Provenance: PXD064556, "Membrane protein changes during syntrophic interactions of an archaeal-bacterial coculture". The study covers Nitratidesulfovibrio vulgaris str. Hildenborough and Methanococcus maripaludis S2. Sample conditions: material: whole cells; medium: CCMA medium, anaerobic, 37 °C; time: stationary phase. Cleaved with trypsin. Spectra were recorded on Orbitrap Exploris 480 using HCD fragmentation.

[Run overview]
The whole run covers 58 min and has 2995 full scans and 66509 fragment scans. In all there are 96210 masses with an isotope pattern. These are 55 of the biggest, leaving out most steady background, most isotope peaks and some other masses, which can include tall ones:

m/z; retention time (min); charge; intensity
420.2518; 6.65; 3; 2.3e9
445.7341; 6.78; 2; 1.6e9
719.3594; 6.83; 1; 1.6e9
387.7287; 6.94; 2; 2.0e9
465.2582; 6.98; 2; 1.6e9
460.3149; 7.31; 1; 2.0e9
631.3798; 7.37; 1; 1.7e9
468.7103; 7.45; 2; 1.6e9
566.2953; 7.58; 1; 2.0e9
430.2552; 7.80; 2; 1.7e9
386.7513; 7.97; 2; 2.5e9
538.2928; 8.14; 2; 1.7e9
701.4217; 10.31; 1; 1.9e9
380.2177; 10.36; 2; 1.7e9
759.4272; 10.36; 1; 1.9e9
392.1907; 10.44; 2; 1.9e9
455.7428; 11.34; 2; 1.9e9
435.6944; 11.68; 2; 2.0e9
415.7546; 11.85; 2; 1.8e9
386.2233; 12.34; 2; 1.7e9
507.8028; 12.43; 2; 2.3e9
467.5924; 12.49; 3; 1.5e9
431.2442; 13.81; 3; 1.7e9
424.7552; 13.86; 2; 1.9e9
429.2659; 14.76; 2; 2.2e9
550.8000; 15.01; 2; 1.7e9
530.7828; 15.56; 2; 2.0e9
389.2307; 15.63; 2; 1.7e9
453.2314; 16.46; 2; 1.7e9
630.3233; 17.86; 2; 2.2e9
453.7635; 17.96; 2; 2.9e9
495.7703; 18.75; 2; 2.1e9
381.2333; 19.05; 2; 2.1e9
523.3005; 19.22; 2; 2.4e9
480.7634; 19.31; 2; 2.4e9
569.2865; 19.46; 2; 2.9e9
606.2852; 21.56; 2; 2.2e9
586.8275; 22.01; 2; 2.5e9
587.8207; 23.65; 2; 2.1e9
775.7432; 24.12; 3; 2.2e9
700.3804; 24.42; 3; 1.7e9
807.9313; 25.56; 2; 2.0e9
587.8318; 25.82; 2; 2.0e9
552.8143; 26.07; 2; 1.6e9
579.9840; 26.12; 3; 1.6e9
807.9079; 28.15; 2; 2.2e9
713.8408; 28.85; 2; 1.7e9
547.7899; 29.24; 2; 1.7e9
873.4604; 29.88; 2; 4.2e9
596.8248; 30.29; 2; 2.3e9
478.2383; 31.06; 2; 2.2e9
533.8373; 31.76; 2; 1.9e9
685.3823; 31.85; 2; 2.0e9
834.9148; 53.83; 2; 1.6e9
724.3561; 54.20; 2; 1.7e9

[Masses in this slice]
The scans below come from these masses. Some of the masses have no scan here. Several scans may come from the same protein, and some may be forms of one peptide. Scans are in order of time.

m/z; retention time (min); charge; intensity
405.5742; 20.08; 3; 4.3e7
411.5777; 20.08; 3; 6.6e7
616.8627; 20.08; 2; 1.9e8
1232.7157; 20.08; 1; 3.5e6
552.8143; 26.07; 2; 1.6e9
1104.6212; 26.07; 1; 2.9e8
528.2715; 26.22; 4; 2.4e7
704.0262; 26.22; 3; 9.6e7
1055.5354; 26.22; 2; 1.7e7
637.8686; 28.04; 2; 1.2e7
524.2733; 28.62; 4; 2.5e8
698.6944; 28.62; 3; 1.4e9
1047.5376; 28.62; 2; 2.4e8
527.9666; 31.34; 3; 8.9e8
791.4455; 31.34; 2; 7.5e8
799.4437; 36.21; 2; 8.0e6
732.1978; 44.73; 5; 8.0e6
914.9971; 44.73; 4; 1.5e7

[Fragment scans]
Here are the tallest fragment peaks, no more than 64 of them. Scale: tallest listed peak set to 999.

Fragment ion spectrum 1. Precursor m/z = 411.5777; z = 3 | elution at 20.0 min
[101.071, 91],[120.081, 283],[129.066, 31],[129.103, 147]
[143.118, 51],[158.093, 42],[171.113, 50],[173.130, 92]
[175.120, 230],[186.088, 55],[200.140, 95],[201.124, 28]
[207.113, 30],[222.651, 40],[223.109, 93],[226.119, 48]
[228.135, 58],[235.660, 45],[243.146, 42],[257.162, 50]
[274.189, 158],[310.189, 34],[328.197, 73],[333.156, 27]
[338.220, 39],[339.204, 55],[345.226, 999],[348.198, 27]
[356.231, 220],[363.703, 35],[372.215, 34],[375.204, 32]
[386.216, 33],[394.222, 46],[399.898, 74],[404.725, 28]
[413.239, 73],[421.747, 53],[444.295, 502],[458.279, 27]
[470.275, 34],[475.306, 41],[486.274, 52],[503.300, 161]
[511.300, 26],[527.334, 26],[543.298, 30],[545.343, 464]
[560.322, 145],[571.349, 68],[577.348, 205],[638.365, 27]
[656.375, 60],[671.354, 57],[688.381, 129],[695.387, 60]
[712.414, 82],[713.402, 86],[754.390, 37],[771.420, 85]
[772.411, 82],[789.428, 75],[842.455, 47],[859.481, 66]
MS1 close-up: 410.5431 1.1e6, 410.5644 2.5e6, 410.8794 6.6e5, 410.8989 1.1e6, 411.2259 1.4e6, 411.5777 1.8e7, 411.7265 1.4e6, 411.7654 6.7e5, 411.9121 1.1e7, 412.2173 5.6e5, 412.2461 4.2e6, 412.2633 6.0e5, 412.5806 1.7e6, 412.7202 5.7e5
Rank 1: KNIFGQTVAVR, 99%
Protein: Pyruvate:ferredoxin oxidoreductase (poR, Q726T1, Nitratidesulfovibrio vulgaris)
Peak labels: 101.071 [immonium Q] | 120.081 [immonium F] | 143.118 [int VA-CO] | 158.093 [y(1)-NH3] | 171.113 [int VA] | 173.130 [int TV-CO] | 175.120 [y(1)] | 186.088 [int GQ] | 200.140 [int NI-CO] | 201.124 [int TV] | 222.651 [y(4)++] | 226.119 [b(2)-NH3] | 228.135 [int NI] | 243.146 [b(2)] | 257.162 [y(2)-NH3] | 274.189 [y(2)] | 328.197 [y(3)-NH3] | 333.156 [int FGQ] | 338.220 [b(3)-H2O] | 339.204 [b(3)-NH3] | 345.226 [y(3)] | 356.231 [b(3)] | 375.204 [int NIF] | 386.216 [b(7)-H2O++] | 444.295 [y(4)] | 475.306 [a(4)] | 486.274 [b(4)-NH3] | 503.300 [b(4)] | 527.334 [y(5)-H2O] | 543.298 [b(5)-NH3] | 545.343 [y(5)] | 560.322 [b(5)] | 656.375 [y(6)-NH3] | 671.354 [b(6)-NH3] | 688.381 [b(6)] | 712.414 [y(7)-H2O] | 713.402 [y(7)-NH3] | 771.420 [b(7)-H2O] | 789.428 [b(7)] | 859.481 [y(8)-H2O]

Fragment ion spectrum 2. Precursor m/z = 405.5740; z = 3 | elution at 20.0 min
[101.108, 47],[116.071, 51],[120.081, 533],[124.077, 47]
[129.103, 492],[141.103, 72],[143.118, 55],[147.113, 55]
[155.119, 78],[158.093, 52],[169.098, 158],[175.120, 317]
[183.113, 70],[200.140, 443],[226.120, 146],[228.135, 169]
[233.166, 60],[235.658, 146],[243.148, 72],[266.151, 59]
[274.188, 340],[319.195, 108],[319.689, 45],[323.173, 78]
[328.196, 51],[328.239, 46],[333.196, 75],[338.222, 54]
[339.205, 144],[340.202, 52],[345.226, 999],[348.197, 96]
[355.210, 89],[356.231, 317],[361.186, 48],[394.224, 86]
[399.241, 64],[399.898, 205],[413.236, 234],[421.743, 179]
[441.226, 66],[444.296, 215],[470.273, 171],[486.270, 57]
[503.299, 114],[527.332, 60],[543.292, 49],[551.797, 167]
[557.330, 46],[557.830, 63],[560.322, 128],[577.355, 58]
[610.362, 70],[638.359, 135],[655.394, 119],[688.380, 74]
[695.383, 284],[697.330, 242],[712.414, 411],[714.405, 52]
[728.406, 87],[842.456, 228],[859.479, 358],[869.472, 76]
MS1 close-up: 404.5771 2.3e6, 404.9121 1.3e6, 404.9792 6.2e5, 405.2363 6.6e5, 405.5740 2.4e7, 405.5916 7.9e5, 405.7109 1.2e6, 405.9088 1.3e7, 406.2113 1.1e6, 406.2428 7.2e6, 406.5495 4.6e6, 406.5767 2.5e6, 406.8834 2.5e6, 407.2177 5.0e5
Relative to scan 1, the neutral mass is about 18.01 Da lighter. Shared peaks include scan 1's b(3), b(4), b(5), b(6), y(1), y(2), y(3) and y(4). Shifted by that mass: that scan's y(5) to 527.332.
Rank 1: KNIFGQT[Dehydrated]VAVR, 90%
Protein: Pyruvate:ferredoxin oxidoreductase (poR, Q726T1, Nitratidesulfovibrio vulgaris)
Peak labels: 101.108 [a(1)] | 120.081 [immonium F] | 155.119 [int T[Dehydrated]V-CO] | 158.093 [y(1)-NH3] | 175.120 [y(1)] | 183.113 [int T[Dehydrated]V] | 200.140 [int NI-CO] | 226.120 [b(2)-NH3] | 228.135 [int NI] | 243.148 [b(2)] | 274.188 [y(2)] | 319.195 [y(6)-H2O++] | 319.689 [y(6)-NH3++] | 328.196 [y(6)++] | 328.239 [a(3)] | 338.222 [b(3)-H2O] | 339.205 [b(3)-NH3] | 345.226 [y(3)] | 348.197 [y(7)-NH3++] | 356.231 [b(3)] | 399.898 [parent-NH3+++] | 444.296 [y(4)] | 486.270 [b(4)-NH3] | 503.299 [b(4)] | 527.332 [y(5)] | 543.292 [b(5)-NH3] | 560.322 [b(5)] | 638.359 [y(6)-NH3] | 655.394 [y(6)] | 688.380 [b(6)] | 695.383 [y(7)-NH3] | 712.414 [y(7)] | 842.456 [y(8)-NH3] | 859.479 [y(8)]

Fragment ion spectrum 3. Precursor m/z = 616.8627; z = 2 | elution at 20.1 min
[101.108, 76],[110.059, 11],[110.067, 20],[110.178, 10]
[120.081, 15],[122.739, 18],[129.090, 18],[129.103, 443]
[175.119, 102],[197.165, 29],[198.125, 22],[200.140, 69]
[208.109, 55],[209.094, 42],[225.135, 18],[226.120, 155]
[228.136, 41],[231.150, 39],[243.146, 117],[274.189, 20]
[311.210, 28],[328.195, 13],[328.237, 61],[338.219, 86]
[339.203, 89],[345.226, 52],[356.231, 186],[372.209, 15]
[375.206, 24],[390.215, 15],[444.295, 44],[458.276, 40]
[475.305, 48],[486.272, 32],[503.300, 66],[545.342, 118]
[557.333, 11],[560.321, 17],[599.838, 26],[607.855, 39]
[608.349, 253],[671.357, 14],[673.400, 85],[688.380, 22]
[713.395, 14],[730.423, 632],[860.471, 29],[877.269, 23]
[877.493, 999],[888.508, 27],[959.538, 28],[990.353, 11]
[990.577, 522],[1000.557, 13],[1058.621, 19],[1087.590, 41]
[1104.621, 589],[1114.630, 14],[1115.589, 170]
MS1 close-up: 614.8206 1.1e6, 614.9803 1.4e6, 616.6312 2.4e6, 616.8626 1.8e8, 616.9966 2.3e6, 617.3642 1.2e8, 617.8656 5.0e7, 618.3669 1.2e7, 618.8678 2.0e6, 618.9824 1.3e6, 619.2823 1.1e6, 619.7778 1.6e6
The same neutral mass as scan 1, in a different charge state and at about the same time. The peaks in common include scan 1's b(4), b(5), b(6), y(1), y(2), y(3), y(4) and y(5).
Rank 1: KNIFGQTVAVR, 99%
Protein: Pyruvate:ferredoxin oxidoreductase (poR, Q726T1, Nitratidesulfovibrio vulgaris)
Peak labels: 101.108 [a(1)] | 120.081 [immonium F] | 175.119 [y(1)] | 200.140 [int NI-CO] | 225.135 [b(2)-H2O] | 226.120 [b(2)-NH3] | 228.136 [int NI] | 243.146 [b(2)] | 274.189 [y(2)] | 328.237 [a(3)] | 338.219 [b(3)-H2O] | 339.203 [b(3)-NH3] | 345.226 [y(3)] | 356.231 [b(3)] | 375.206 [int NIF] | 444.295 [y(4)] | 475.305 [a(4)] | 486.272 [b(4)-NH3] | 503.300 [b(4)] | 545.342 [y(5)] | 560.321 [b(5)] | 607.855 [parent-H2O++] | 608.349 [parent-NH3++] | 671.357 [b(6)-NH3] | 673.400 [y(6)] | 688.380 [b(6)] | 713.395 [y(7)-NH3] | 730.423 [y(7)] | 860.471 [y(8)-NH3] | 877.493 [y(8)] | 959.538 [b(9)] | 990.577 [y(9)] | 1087.590 [y(10)-NH3] | 1104.621 [y(10)]

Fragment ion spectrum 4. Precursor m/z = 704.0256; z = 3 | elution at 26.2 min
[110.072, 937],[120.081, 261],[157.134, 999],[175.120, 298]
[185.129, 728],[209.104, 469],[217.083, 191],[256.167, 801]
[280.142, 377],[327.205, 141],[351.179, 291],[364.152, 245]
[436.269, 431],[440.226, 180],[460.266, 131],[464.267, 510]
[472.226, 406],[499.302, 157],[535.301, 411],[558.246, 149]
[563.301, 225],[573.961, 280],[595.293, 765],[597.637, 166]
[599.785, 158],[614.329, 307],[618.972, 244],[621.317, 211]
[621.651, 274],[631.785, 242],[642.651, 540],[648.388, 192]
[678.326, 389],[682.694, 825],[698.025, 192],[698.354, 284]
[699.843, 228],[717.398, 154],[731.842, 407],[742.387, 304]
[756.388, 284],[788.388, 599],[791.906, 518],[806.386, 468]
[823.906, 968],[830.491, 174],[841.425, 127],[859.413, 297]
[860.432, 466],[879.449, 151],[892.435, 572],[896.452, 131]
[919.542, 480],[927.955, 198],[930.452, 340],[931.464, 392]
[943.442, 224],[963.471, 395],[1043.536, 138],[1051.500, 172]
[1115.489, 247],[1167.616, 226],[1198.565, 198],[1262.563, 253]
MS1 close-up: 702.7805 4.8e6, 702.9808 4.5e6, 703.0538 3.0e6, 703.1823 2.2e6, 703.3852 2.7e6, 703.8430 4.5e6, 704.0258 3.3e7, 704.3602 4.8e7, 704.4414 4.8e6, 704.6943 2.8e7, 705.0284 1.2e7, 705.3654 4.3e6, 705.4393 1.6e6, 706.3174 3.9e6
Rank 1: AIAAHALSIFGDHQDVM[Oxidation]AAR, 99%
Protein: Pyruvate:ferredoxin oxidoreductase (poR, Q726T1, Nitratidesulfovibrio vulgaris)
Peak labels: 110.072 [immonium H] | 120.081 [immonium F] | 157.134 [a(2)] | 175.120 [y(1)] | 185.129 [b(2)] | 209.104 [int AH] | 256.167 [b(3)] | 280.142 [int AAH] | 327.205 [b(4)] | 351.179 [int AAHA] | 436.269 [a(5)] | 440.226 [y(8)-CH4SO++] | 464.267 [b(5)] | 472.226 [y(8)++] | 499.302 [y(5)-CH4SO] | 535.301 [b(6)] | 558.246 [y(10)++] | 563.301 [y(5)] | 599.785 [y(11)-CH4SO++] | 614.329 [y(6)-CH4SO] | 618.972 [y(17)+++] | 631.785 [y(11)++] | 642.651 [y(18)+++] | 648.388 [b(7)] | 678.326 [y(6)] | 682.694 [parent-CH4SO+++] | 698.025 [parent-H2O+++] | 698.354 [parent-NH3+++] | 699.843 [y(13)-CH4SO++] | 731.842 [y(13)++] | 742.387 [y(7)-CH4SO] | 756.388 [y(14)-CH4SO++] | 788.388 [y(14)++] | 806.386 [y(7)] | 830.491 [b(9)-H2O] | 860.432 [y(16)-CH4SO++] | 879.449 [y(8)-CH4SO] | 892.435 [y(16)++] | 927.955 [y(17)++] | 943.442 [y(8)] | 963.471 [y(18)++] | 1051.500 [y(10)-CH4SO] | 1115.489 [y(10)] | 1167.616 [b(12)] | 1198.565 [y(11)-CH4SO] | 1262.563 [y(11)]

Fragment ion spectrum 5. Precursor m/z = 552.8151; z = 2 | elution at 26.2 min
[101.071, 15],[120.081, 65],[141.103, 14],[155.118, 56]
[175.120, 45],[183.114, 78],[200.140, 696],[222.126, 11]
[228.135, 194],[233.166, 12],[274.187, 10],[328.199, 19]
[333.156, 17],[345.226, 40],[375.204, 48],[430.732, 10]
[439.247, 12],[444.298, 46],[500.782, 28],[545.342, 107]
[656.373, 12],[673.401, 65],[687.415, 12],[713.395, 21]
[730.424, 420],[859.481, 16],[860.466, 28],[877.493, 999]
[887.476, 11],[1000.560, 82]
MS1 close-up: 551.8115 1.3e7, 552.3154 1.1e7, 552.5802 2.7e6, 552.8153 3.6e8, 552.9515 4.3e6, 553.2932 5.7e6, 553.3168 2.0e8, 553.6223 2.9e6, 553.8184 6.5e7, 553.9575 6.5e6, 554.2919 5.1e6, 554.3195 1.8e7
Against scan 3, this peptide measures about 128.10 Da lighter. Recurring here: scan 3's y(1), y(2), y(3), y(4), y(5), y(6), y(7) and y(8). Moved by the same mass: scan 3's b(3) to 228.135 (b(2) here), b(4) to 375.204 (b(3) here).
Rank 1: NIFGQTVAVR, 99%
Protein: Pyruvate:ferredoxin oxidoreductase (poR, Q726T1, Nitratidesulfovibrio vulgaris)
Peak labels: 101.071 [immonium Q] | 120.081 [immonium F] | 175.120 [y(1)] | 200.140 [a(2)] | 228.135 [b(2)] | 274.187 [y(2)] | 328.199 [y(3)-NH3] | 333.156 [int FGQ] | 345.226 [y(3)] | 375.204 [b(3)] | 430.732 [y(8)-NH3++] | 439.247 [y(8)++] | 444.298 [y(4)] | 545.342 [y(5)] | 656.373 [y(6)-NH3] | 673.401 [y(6)] | 713.395 [y(7)-NH3] | 730.424 [y(7)] | 859.481 [y(8)-H2O] | 860.466 [y(8)-NH3] | 877.493 [y(8)]

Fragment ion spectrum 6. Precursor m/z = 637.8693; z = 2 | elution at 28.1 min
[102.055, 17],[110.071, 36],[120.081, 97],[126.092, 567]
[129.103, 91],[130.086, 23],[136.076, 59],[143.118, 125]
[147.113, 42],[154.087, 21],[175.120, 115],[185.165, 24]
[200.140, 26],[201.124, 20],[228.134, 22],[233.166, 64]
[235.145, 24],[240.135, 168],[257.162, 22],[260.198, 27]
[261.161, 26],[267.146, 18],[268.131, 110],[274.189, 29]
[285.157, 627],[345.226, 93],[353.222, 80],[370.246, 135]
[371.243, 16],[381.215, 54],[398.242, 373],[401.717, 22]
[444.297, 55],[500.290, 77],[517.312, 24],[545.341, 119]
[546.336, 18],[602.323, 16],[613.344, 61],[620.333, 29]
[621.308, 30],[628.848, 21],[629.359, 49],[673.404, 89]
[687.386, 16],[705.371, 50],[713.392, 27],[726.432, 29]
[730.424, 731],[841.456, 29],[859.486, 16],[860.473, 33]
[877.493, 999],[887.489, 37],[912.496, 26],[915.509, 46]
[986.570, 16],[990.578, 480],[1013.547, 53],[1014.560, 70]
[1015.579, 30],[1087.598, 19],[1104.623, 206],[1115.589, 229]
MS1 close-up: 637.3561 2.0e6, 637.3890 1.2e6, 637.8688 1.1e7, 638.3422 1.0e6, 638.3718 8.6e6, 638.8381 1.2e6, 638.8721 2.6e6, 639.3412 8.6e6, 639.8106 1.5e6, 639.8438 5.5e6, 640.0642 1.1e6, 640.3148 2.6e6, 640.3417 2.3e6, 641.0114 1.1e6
Compared with scan 1, this peptide measures about 42.01 Da heavier. Recurring here: scan 1's y(1), y(2), y(3), y(4) and y(5). Moved by the same mass: that scan's b(2) to 285.157, b(3) to 398.242.
Rank 1: K[Acetyl]NIFGQTVAVR, 98%
Protein: Pyruvate:ferredoxin oxidoreductase (poR, Q726T1, Nitratidesulfovibrio vulgaris)
Peak labels: 120.081 [immonium F] | 126.092 [immonium K(ac)-NH3] | 143.118 [a(1)] | 175.120 [y(1)] | 200.140 [int NI-CO] | 201.124 [int TV] | 228.134 [int NI] | 233.166 [int IF-CO] | 257.162 [a(2)] | 261.161 [int IF] | 267.146 [b(2)-H2O] | 268.131 [b(2)-NH3] | 274.189 [y(2)] | 285.157 [b(2)] | 345.226 [y(3)] | 370.246 [a(3)] | 381.215 [b(3)-NH3] | 398.242 [b(3)] | 444.297 [y(4)] | 545.341 [y(5)] | 629.359 [parent-NH3++] | 673.404 [y(6)] | 713.392 [y(7)-NH3] | 730.424 [y(7)] | 859.486 [y(8)-H2O] | 860.473 [y(8)-NH3] | 877.493 [y(8)] | 912.496 [b(8)-H2O] | 990.578 [y(9)] | 1087.598 [y(10)-NH3] | 1104.623 [y(10)]

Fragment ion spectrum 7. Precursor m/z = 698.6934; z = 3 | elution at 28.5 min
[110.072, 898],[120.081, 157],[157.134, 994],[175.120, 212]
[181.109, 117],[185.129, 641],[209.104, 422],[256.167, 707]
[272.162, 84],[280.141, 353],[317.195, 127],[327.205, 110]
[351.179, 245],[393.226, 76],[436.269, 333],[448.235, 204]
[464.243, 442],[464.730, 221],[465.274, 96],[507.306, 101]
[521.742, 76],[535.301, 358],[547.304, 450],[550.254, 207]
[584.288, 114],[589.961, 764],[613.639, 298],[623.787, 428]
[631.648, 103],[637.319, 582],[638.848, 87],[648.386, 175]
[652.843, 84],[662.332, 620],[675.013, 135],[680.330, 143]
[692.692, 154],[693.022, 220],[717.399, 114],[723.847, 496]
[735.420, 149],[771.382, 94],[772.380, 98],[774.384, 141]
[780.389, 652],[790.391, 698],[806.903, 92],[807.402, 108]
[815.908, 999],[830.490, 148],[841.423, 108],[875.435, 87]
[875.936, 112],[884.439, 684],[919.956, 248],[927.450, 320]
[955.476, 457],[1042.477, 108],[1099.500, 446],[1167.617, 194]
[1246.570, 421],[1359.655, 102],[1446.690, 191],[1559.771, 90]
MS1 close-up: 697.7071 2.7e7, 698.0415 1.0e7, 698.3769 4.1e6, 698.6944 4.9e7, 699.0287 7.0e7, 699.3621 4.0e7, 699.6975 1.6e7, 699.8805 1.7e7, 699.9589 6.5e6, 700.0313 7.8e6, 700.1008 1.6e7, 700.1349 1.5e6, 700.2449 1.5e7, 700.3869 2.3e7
Against scan 4, this peptide measures about 16.00 Da lighter. Shared peaks include scan 4's b(2), b(3), b(4), b(6), b(7), b(12) and y(1). Shifted by that mass: that scan's y(5) to 547.304, y(6) to 662.332, y(7) to 790.391, y(8) to 927.450, y(10) to 1099.500.
Rank 1: AIAAHALSIFGDHQDVMAAR, 99%
Protein: Pyruvate:ferredoxin oxidoreductase (poR, Q726T1, Nitratidesulfovibrio vulgaris)
Peak labels: 110.072 [immonium H] | 120.081 [immonium F] | 157.134 [a(2)] | 175.120 [y(1)] | 181.109 [int AH-CO] | 185.129 [b(2)] | 209.104 [int AH] | 256.167 [b(3)] | 272.162 [int ALS] | 280.141 [int AAH] | 317.195 [y(3)] | 327.205 [b(4)] | 351.179 [int AAHA] | 393.226 [int IAAH] | 448.235 [y(4)] | 507.306 [a(6)] | 521.742 [y(9)++] | 535.301 [b(6)] | 547.304 [y(5)] | 550.254 [y(10)++] | 613.639 [y(17)+++] | 623.787 [y(11)++] | 637.319 [y(18)+++] | 648.386 [b(7)] | 652.843 [b(13)++] | 662.332 [y(6)] | 675.013 [y(19)+++] | 680.330 [y(12)++] | 692.692 [parent-H2O+++] | 693.022 [parent-NH3+++] | 723.847 [y(13)++] | 735.420 [b(8)] | 771.382 [y(14)-H2O++] | 772.380 [y(7)-H2O] | 774.384 [b(15)++] | 780.389 [y(14)++] | 790.391 [y(7)] | 806.903 [y(15)-H2O++] | 807.402 [y(15)-NH3++] | 815.908 [y(15)++] | 830.490 [b(9)-H2O] | 875.435 [y(16)-H2O++] | 875.936 [y(16)-H2O++ iso1] | 884.439 [y(16)++] | 919.956 [y(17)++] | 927.450 [y(8)] | 955.476 [y(18)++] | 1042.477 [y(9)] | 1099.500 [y(10)] | 1167.617 [b(12)] | 1246.570 [y(11)] | 1359.655 [y(12)] | 1446.690 [y(13)] | 1559.771 [y(14)]

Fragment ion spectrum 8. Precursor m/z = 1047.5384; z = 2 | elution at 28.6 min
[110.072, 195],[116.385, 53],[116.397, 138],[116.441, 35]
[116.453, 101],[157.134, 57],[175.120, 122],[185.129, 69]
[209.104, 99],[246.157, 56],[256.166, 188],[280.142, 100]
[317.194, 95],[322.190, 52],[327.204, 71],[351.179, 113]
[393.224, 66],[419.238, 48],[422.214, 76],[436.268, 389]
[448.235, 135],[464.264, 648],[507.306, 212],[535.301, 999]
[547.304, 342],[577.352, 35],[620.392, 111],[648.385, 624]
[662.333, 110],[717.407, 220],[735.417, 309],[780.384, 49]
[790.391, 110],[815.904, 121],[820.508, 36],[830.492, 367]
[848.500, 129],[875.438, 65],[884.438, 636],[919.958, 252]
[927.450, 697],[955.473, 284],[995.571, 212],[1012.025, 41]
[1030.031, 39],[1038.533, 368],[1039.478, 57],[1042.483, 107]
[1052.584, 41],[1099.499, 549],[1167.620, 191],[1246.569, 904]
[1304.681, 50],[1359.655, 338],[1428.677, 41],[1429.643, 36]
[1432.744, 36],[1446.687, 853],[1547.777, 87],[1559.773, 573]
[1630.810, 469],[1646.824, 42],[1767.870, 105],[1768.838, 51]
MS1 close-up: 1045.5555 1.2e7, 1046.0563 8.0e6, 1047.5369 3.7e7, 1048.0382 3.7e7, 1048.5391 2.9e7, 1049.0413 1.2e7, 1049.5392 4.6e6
Same neutral mass as scan 7, in a different charge state and at about the same time. Recurring here: scan 7's y(12), y(13), y(14), y(14)++, y(15)++, y(16)++, y(17)++ and y(18)++.
Rank 1: AIAAHALSIFGDHQDVMAAR, 99%
Protein: Pyruvate:ferredoxin oxidoreductase (poR, Q726T1, Nitratidesulfovibrio vulgaris)
Peak labels: 110.072 [immonium H] | 157.134 [a(2)] | 175.120 [y(1)] | 185.129 [b(2)] | 209.104 [int AH] | 246.157 [y(2)] | 256.166 [b(3)] | 280.142 [int AAH] | 317.194 [y(3)] | 322.190 [int HAL] | 327.204 [b(4)] | 351.179 [int AAHA] | 393.224 [int IAAH] | 436.268 [a(5)] | 448.235 [y(4)] | 464.264 [b(5)] | 507.306 [a(6)] | 535.301 [b(6)] | 547.304 [y(5)] | 620.392 [a(7)] | 648.385 [b(7)] | 662.333 [y(6)] | 717.407 [b(8)-H2O] | 735.417 [b(8)] | 780.384 [y(14)++] | 790.391 [y(7)] | 815.904 [y(15)++] | 820.508 [a(9)] | 830.492 [b(9)-H2O] | 848.500 [b(9)] | 875.438 [y(16)-H2O++] | 884.438 [y(16)++] | 919.958 [y(17)++] | 927.450 [y(8)] | 955.473 [y(18)++] | 995.571 [b(10)] | 1012.025 [y(19)++] | 1038.533 [parent-H2O++] | 1042.483 [y(9)] | 1052.584 [b(11)] | 1099.499 [y(10)] | 1167.620 [b(12)] | 1246.569 [y(11)] | 1304.681 [b(13)] | 1359.655 [y(12)] | 1428.677 [y(13)-H2O] | 1432.744 [b(14)] | 1446.687 [y(13)] | 1547.777 [b(15)] | 1559.773 [y(14)] | 1630.810 [y(15)] | 1646.824 [b(16)] | 1767.870 [y(16)]

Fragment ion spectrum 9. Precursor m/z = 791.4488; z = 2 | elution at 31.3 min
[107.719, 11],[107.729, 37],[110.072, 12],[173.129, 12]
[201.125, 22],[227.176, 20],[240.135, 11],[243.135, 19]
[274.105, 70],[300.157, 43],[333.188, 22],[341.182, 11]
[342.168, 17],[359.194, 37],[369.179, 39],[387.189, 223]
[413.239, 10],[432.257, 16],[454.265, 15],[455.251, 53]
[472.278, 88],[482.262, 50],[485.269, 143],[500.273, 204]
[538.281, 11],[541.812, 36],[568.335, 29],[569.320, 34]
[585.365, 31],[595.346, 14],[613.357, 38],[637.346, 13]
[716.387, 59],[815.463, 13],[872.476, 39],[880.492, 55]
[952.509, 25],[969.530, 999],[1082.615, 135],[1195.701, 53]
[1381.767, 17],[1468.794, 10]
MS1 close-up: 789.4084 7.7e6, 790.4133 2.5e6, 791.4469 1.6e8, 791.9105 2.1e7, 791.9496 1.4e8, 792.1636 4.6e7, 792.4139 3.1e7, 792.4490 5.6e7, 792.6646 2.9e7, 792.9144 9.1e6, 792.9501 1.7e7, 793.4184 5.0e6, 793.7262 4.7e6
Rank 1: ISGELLPGVFHVSAR, 99%
Protein: Pyruvate:ferredoxin oxidoreductase (poR, Q726T1, Nitratidesulfovibrio vulgaris)
Peak labels: 110.072 [immonium H] | 173.129 [a(2)] | 201.125 [b(2)] | 227.176 [int LL] | 240.135 [b(3)-H2O] | 243.135 [int EL] | 274.105 [int SGE] | 300.157 [int GEL] | 333.188 [y(3)] | 359.194 [a(4)] | 369.179 [b(4)-H2O] | 387.189 [b(4)] | 413.239 [int GELL] | 432.257 [y(4)] | 472.278 [a(5)] | 482.262 [b(5)-H2O] | 485.269 [y(9)++] | 500.273 [b(5)] | 538.281 [int PGVFH] | 541.812 [y(10)++] | 569.320 [y(5)] | 585.365 [a(6)] | 595.346 [b(6)-H2O] | 613.357 [b(6)] | 637.346 [int PGVFHV] | 716.387 [y(6)] | 815.463 [y(7)] | 872.476 [y(8)] | 952.509 [y(9)-NH3] | 969.530 [y(9)] | 1082.615 [y(10)] | 1195.701 [y(11)] | 1381.767 [y(13)] | 1468.794 [y(14)]

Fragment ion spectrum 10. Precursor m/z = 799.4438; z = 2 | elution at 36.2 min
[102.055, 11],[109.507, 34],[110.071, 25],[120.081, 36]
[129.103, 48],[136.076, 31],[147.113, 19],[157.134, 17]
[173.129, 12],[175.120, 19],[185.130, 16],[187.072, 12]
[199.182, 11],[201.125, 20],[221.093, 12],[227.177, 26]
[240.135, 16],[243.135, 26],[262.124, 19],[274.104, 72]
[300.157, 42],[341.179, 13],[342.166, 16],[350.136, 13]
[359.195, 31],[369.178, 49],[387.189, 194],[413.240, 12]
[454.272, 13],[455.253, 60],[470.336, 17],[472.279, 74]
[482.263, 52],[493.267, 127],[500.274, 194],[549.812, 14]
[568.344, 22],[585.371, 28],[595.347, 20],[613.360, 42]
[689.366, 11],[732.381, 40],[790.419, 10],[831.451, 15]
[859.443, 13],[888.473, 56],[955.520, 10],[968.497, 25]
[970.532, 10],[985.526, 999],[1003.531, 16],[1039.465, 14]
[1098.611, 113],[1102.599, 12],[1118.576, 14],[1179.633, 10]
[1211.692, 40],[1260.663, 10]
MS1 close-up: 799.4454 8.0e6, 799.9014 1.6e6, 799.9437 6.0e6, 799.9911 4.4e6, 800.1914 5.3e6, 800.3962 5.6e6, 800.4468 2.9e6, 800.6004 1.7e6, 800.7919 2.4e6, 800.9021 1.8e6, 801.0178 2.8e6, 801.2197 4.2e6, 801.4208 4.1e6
Compared with scan 9, this peptide measures about 15.99 Da heavier. Shared peaks include scan 9's b(2), b(4), b(5) and b(6). Shifted by that mass, divided by the ion's charge: scan 9's y(6) to 732.381, y(7) to 831.451, y(8) to 888.473, y(9) to 985.526, y(9)++ to 493.267.
Rank 1: ISGELLPGVFH[Oxidation]VSAR, 70%; or other, 30%
Protein: Pyruvate:ferredoxin oxidoreductase (poR, Q726T1, Nitratidesulfovibrio vulgaris), if the peptide is right
Peak labels: 102.055 [immonium E] | 110.071 [immonium H] | 120.081 [immonium F] | 173.129 [a(2)] | 175.120 [y(1)] | 187.072 [int GE] | 199.182 [int LL-CO] | 201.125 [b(2)] | 227.177 [int LL] | 240.135 [b(3)-H2O] | 243.135 [int EL] | 274.104 [int SGE] | 300.157 [int GEL] | 359.195 [a(4)] | 369.178 [b(4)-H2O] | 387.189 [b(4)] | 413.240 [int GELL] | 472.279 [a(5)] | 482.263 [b(5)-H2O] | 493.267 [y(9)++] | 500.274 [b(5)] | 549.812 [y(10)++] | 595.347 [b(6)-H2O] | 613.360 [b(6)] | 732.381 [y(6)] | 831.451 [y(7)] | 888.473 [y(8)] | 968.497 [y(9)-NH3] | 985.526 [y(9)] | 1098.611 [y(10)] | 1211.692 [y(11)]

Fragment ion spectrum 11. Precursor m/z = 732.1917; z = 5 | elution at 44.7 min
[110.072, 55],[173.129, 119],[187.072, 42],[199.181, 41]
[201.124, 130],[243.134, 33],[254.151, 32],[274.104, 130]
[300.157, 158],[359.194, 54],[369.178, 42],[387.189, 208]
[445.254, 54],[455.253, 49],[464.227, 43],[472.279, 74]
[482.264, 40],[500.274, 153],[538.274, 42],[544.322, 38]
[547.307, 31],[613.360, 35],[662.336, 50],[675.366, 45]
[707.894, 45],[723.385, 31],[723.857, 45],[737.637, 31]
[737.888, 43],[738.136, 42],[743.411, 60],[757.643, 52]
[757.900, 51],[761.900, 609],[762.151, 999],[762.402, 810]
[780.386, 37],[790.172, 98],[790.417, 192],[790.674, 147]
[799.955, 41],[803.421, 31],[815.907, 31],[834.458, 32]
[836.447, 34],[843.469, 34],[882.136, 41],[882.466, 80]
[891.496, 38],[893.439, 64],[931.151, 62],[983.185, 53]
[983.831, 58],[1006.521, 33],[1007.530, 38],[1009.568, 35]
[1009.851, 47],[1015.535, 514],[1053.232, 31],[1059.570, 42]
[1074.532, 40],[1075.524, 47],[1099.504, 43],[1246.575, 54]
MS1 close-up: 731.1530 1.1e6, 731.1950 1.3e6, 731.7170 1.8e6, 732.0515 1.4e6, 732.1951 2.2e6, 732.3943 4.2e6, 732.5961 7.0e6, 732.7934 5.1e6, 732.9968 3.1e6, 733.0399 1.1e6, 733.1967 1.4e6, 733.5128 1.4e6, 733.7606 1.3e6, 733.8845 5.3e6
Against scan 8, the neutral mass is about 1562.86 Da heavier. Shared peaks include that scan's y(5), y(6), y(10), y(11), y(14)++ and y(15)++.
Rank 1: ISGELLPGVFHVSARAIAAHALSIFGDHQDVMAAR, 99%
Protein: Pyruvate:ferredoxin oxidoreductase (poR, Q726T1, Nitratidesulfovibrio vulgaris)
Peak labels: 110.072 [immonium H] | 173.129 [a(2)] | 201.124 [b(2)] | 254.151 [int PGV] | 274.104 [int SGE] | 300.157 [int GEL] | 359.194 [a(4)] | 369.178 [b(4)-H2O] | 387.189 [b(4)] | 464.227 [y(8)++] | 472.279 [a(5)] | 482.264 [b(5)-H2O] | 500.274 [b(5)] | 547.307 [y(5)] | 613.360 [b(6)] | 662.336 [y(6)] | 723.857 [y(13)++] | 780.386 [y(14)++] | 803.421 [y(23)+++] | 815.907 [y(15)++] | 836.447 [y(24)+++] | 882.136 [y(25)+++] | 882.466 [y(25)+++ iso1] | 931.151 [y(26)+++] | 983.185 [y(28)+++] | 1015.535 [y(29)+++] | 1053.232 [y(30)+++] | 1099.504 [y(10)] | 1246.575 [y(11)]
Apparently also in the isolation window: DVPPHETAQVIISMMVGVNR (3+, m/z 731.72): 445.254 [y(4)] | 544.322 [y(5)] | 675.366 [y(6)] | 893.439 [y(8)] | 1006.521 [y(9)] | 1074.532 [b(10)]

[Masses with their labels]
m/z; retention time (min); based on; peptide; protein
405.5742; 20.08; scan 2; KNIFGQT[Dehydrated]VAVR; poR
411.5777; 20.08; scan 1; KNIFGQTVAVR; poR
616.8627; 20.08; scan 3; KNIFGQTVAVR; poR
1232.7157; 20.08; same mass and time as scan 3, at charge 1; KNIFGQTVAVR; poR
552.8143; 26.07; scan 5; NIFGQTVAVR; poR
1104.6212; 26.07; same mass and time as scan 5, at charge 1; NIFGQTVAVR; poR
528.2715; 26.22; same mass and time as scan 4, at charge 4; AIAAHALSIFGDHQDVM[Oxidation]AAR; poR
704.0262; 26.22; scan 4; AIAAHALSIFGDHQDVM[Oxidation]AAR; poR
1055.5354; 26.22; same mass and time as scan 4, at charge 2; AIAAHALSIFGDHQDVM[Oxidation]AAR; poR
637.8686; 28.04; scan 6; K[Acetyl]NIFGQTVAVR; poR
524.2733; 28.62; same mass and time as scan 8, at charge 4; AIAAHALSIFGDHQDVMAAR; poR
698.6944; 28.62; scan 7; AIAAHALSIFGDHQDVMAAR; poR
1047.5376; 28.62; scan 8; AIAAHALSIFGDHQDVMAAR; poR
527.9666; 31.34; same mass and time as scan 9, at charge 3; ISGELLPGVFHVSAR; poR
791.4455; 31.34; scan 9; ISGELLPGVFHVSAR; poR
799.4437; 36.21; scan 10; ISGELLPGVFH[Oxidation]VSAR (uncertain); poR, if the peptide is right
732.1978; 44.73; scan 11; ISGELLPGVFHVSARAIAAHALSIFGDHQDVMAAR; poR
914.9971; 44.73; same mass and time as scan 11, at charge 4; ISGELLPGVFHVSARAIAAHALSIFGDHQDVMAAR; poR

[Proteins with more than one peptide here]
- Scans 1, 2, 3, 4, 5, 6, 7, 8, 9 and 11: 5 peptides of Pyruvate:ferredoxin oxidoreductase (poR, Q726T1, Nitratidesulfovibrio vulgaris). These scans cover residues 49-59 and 100-134 of its 1215 residues. Scan 10 may belong here too.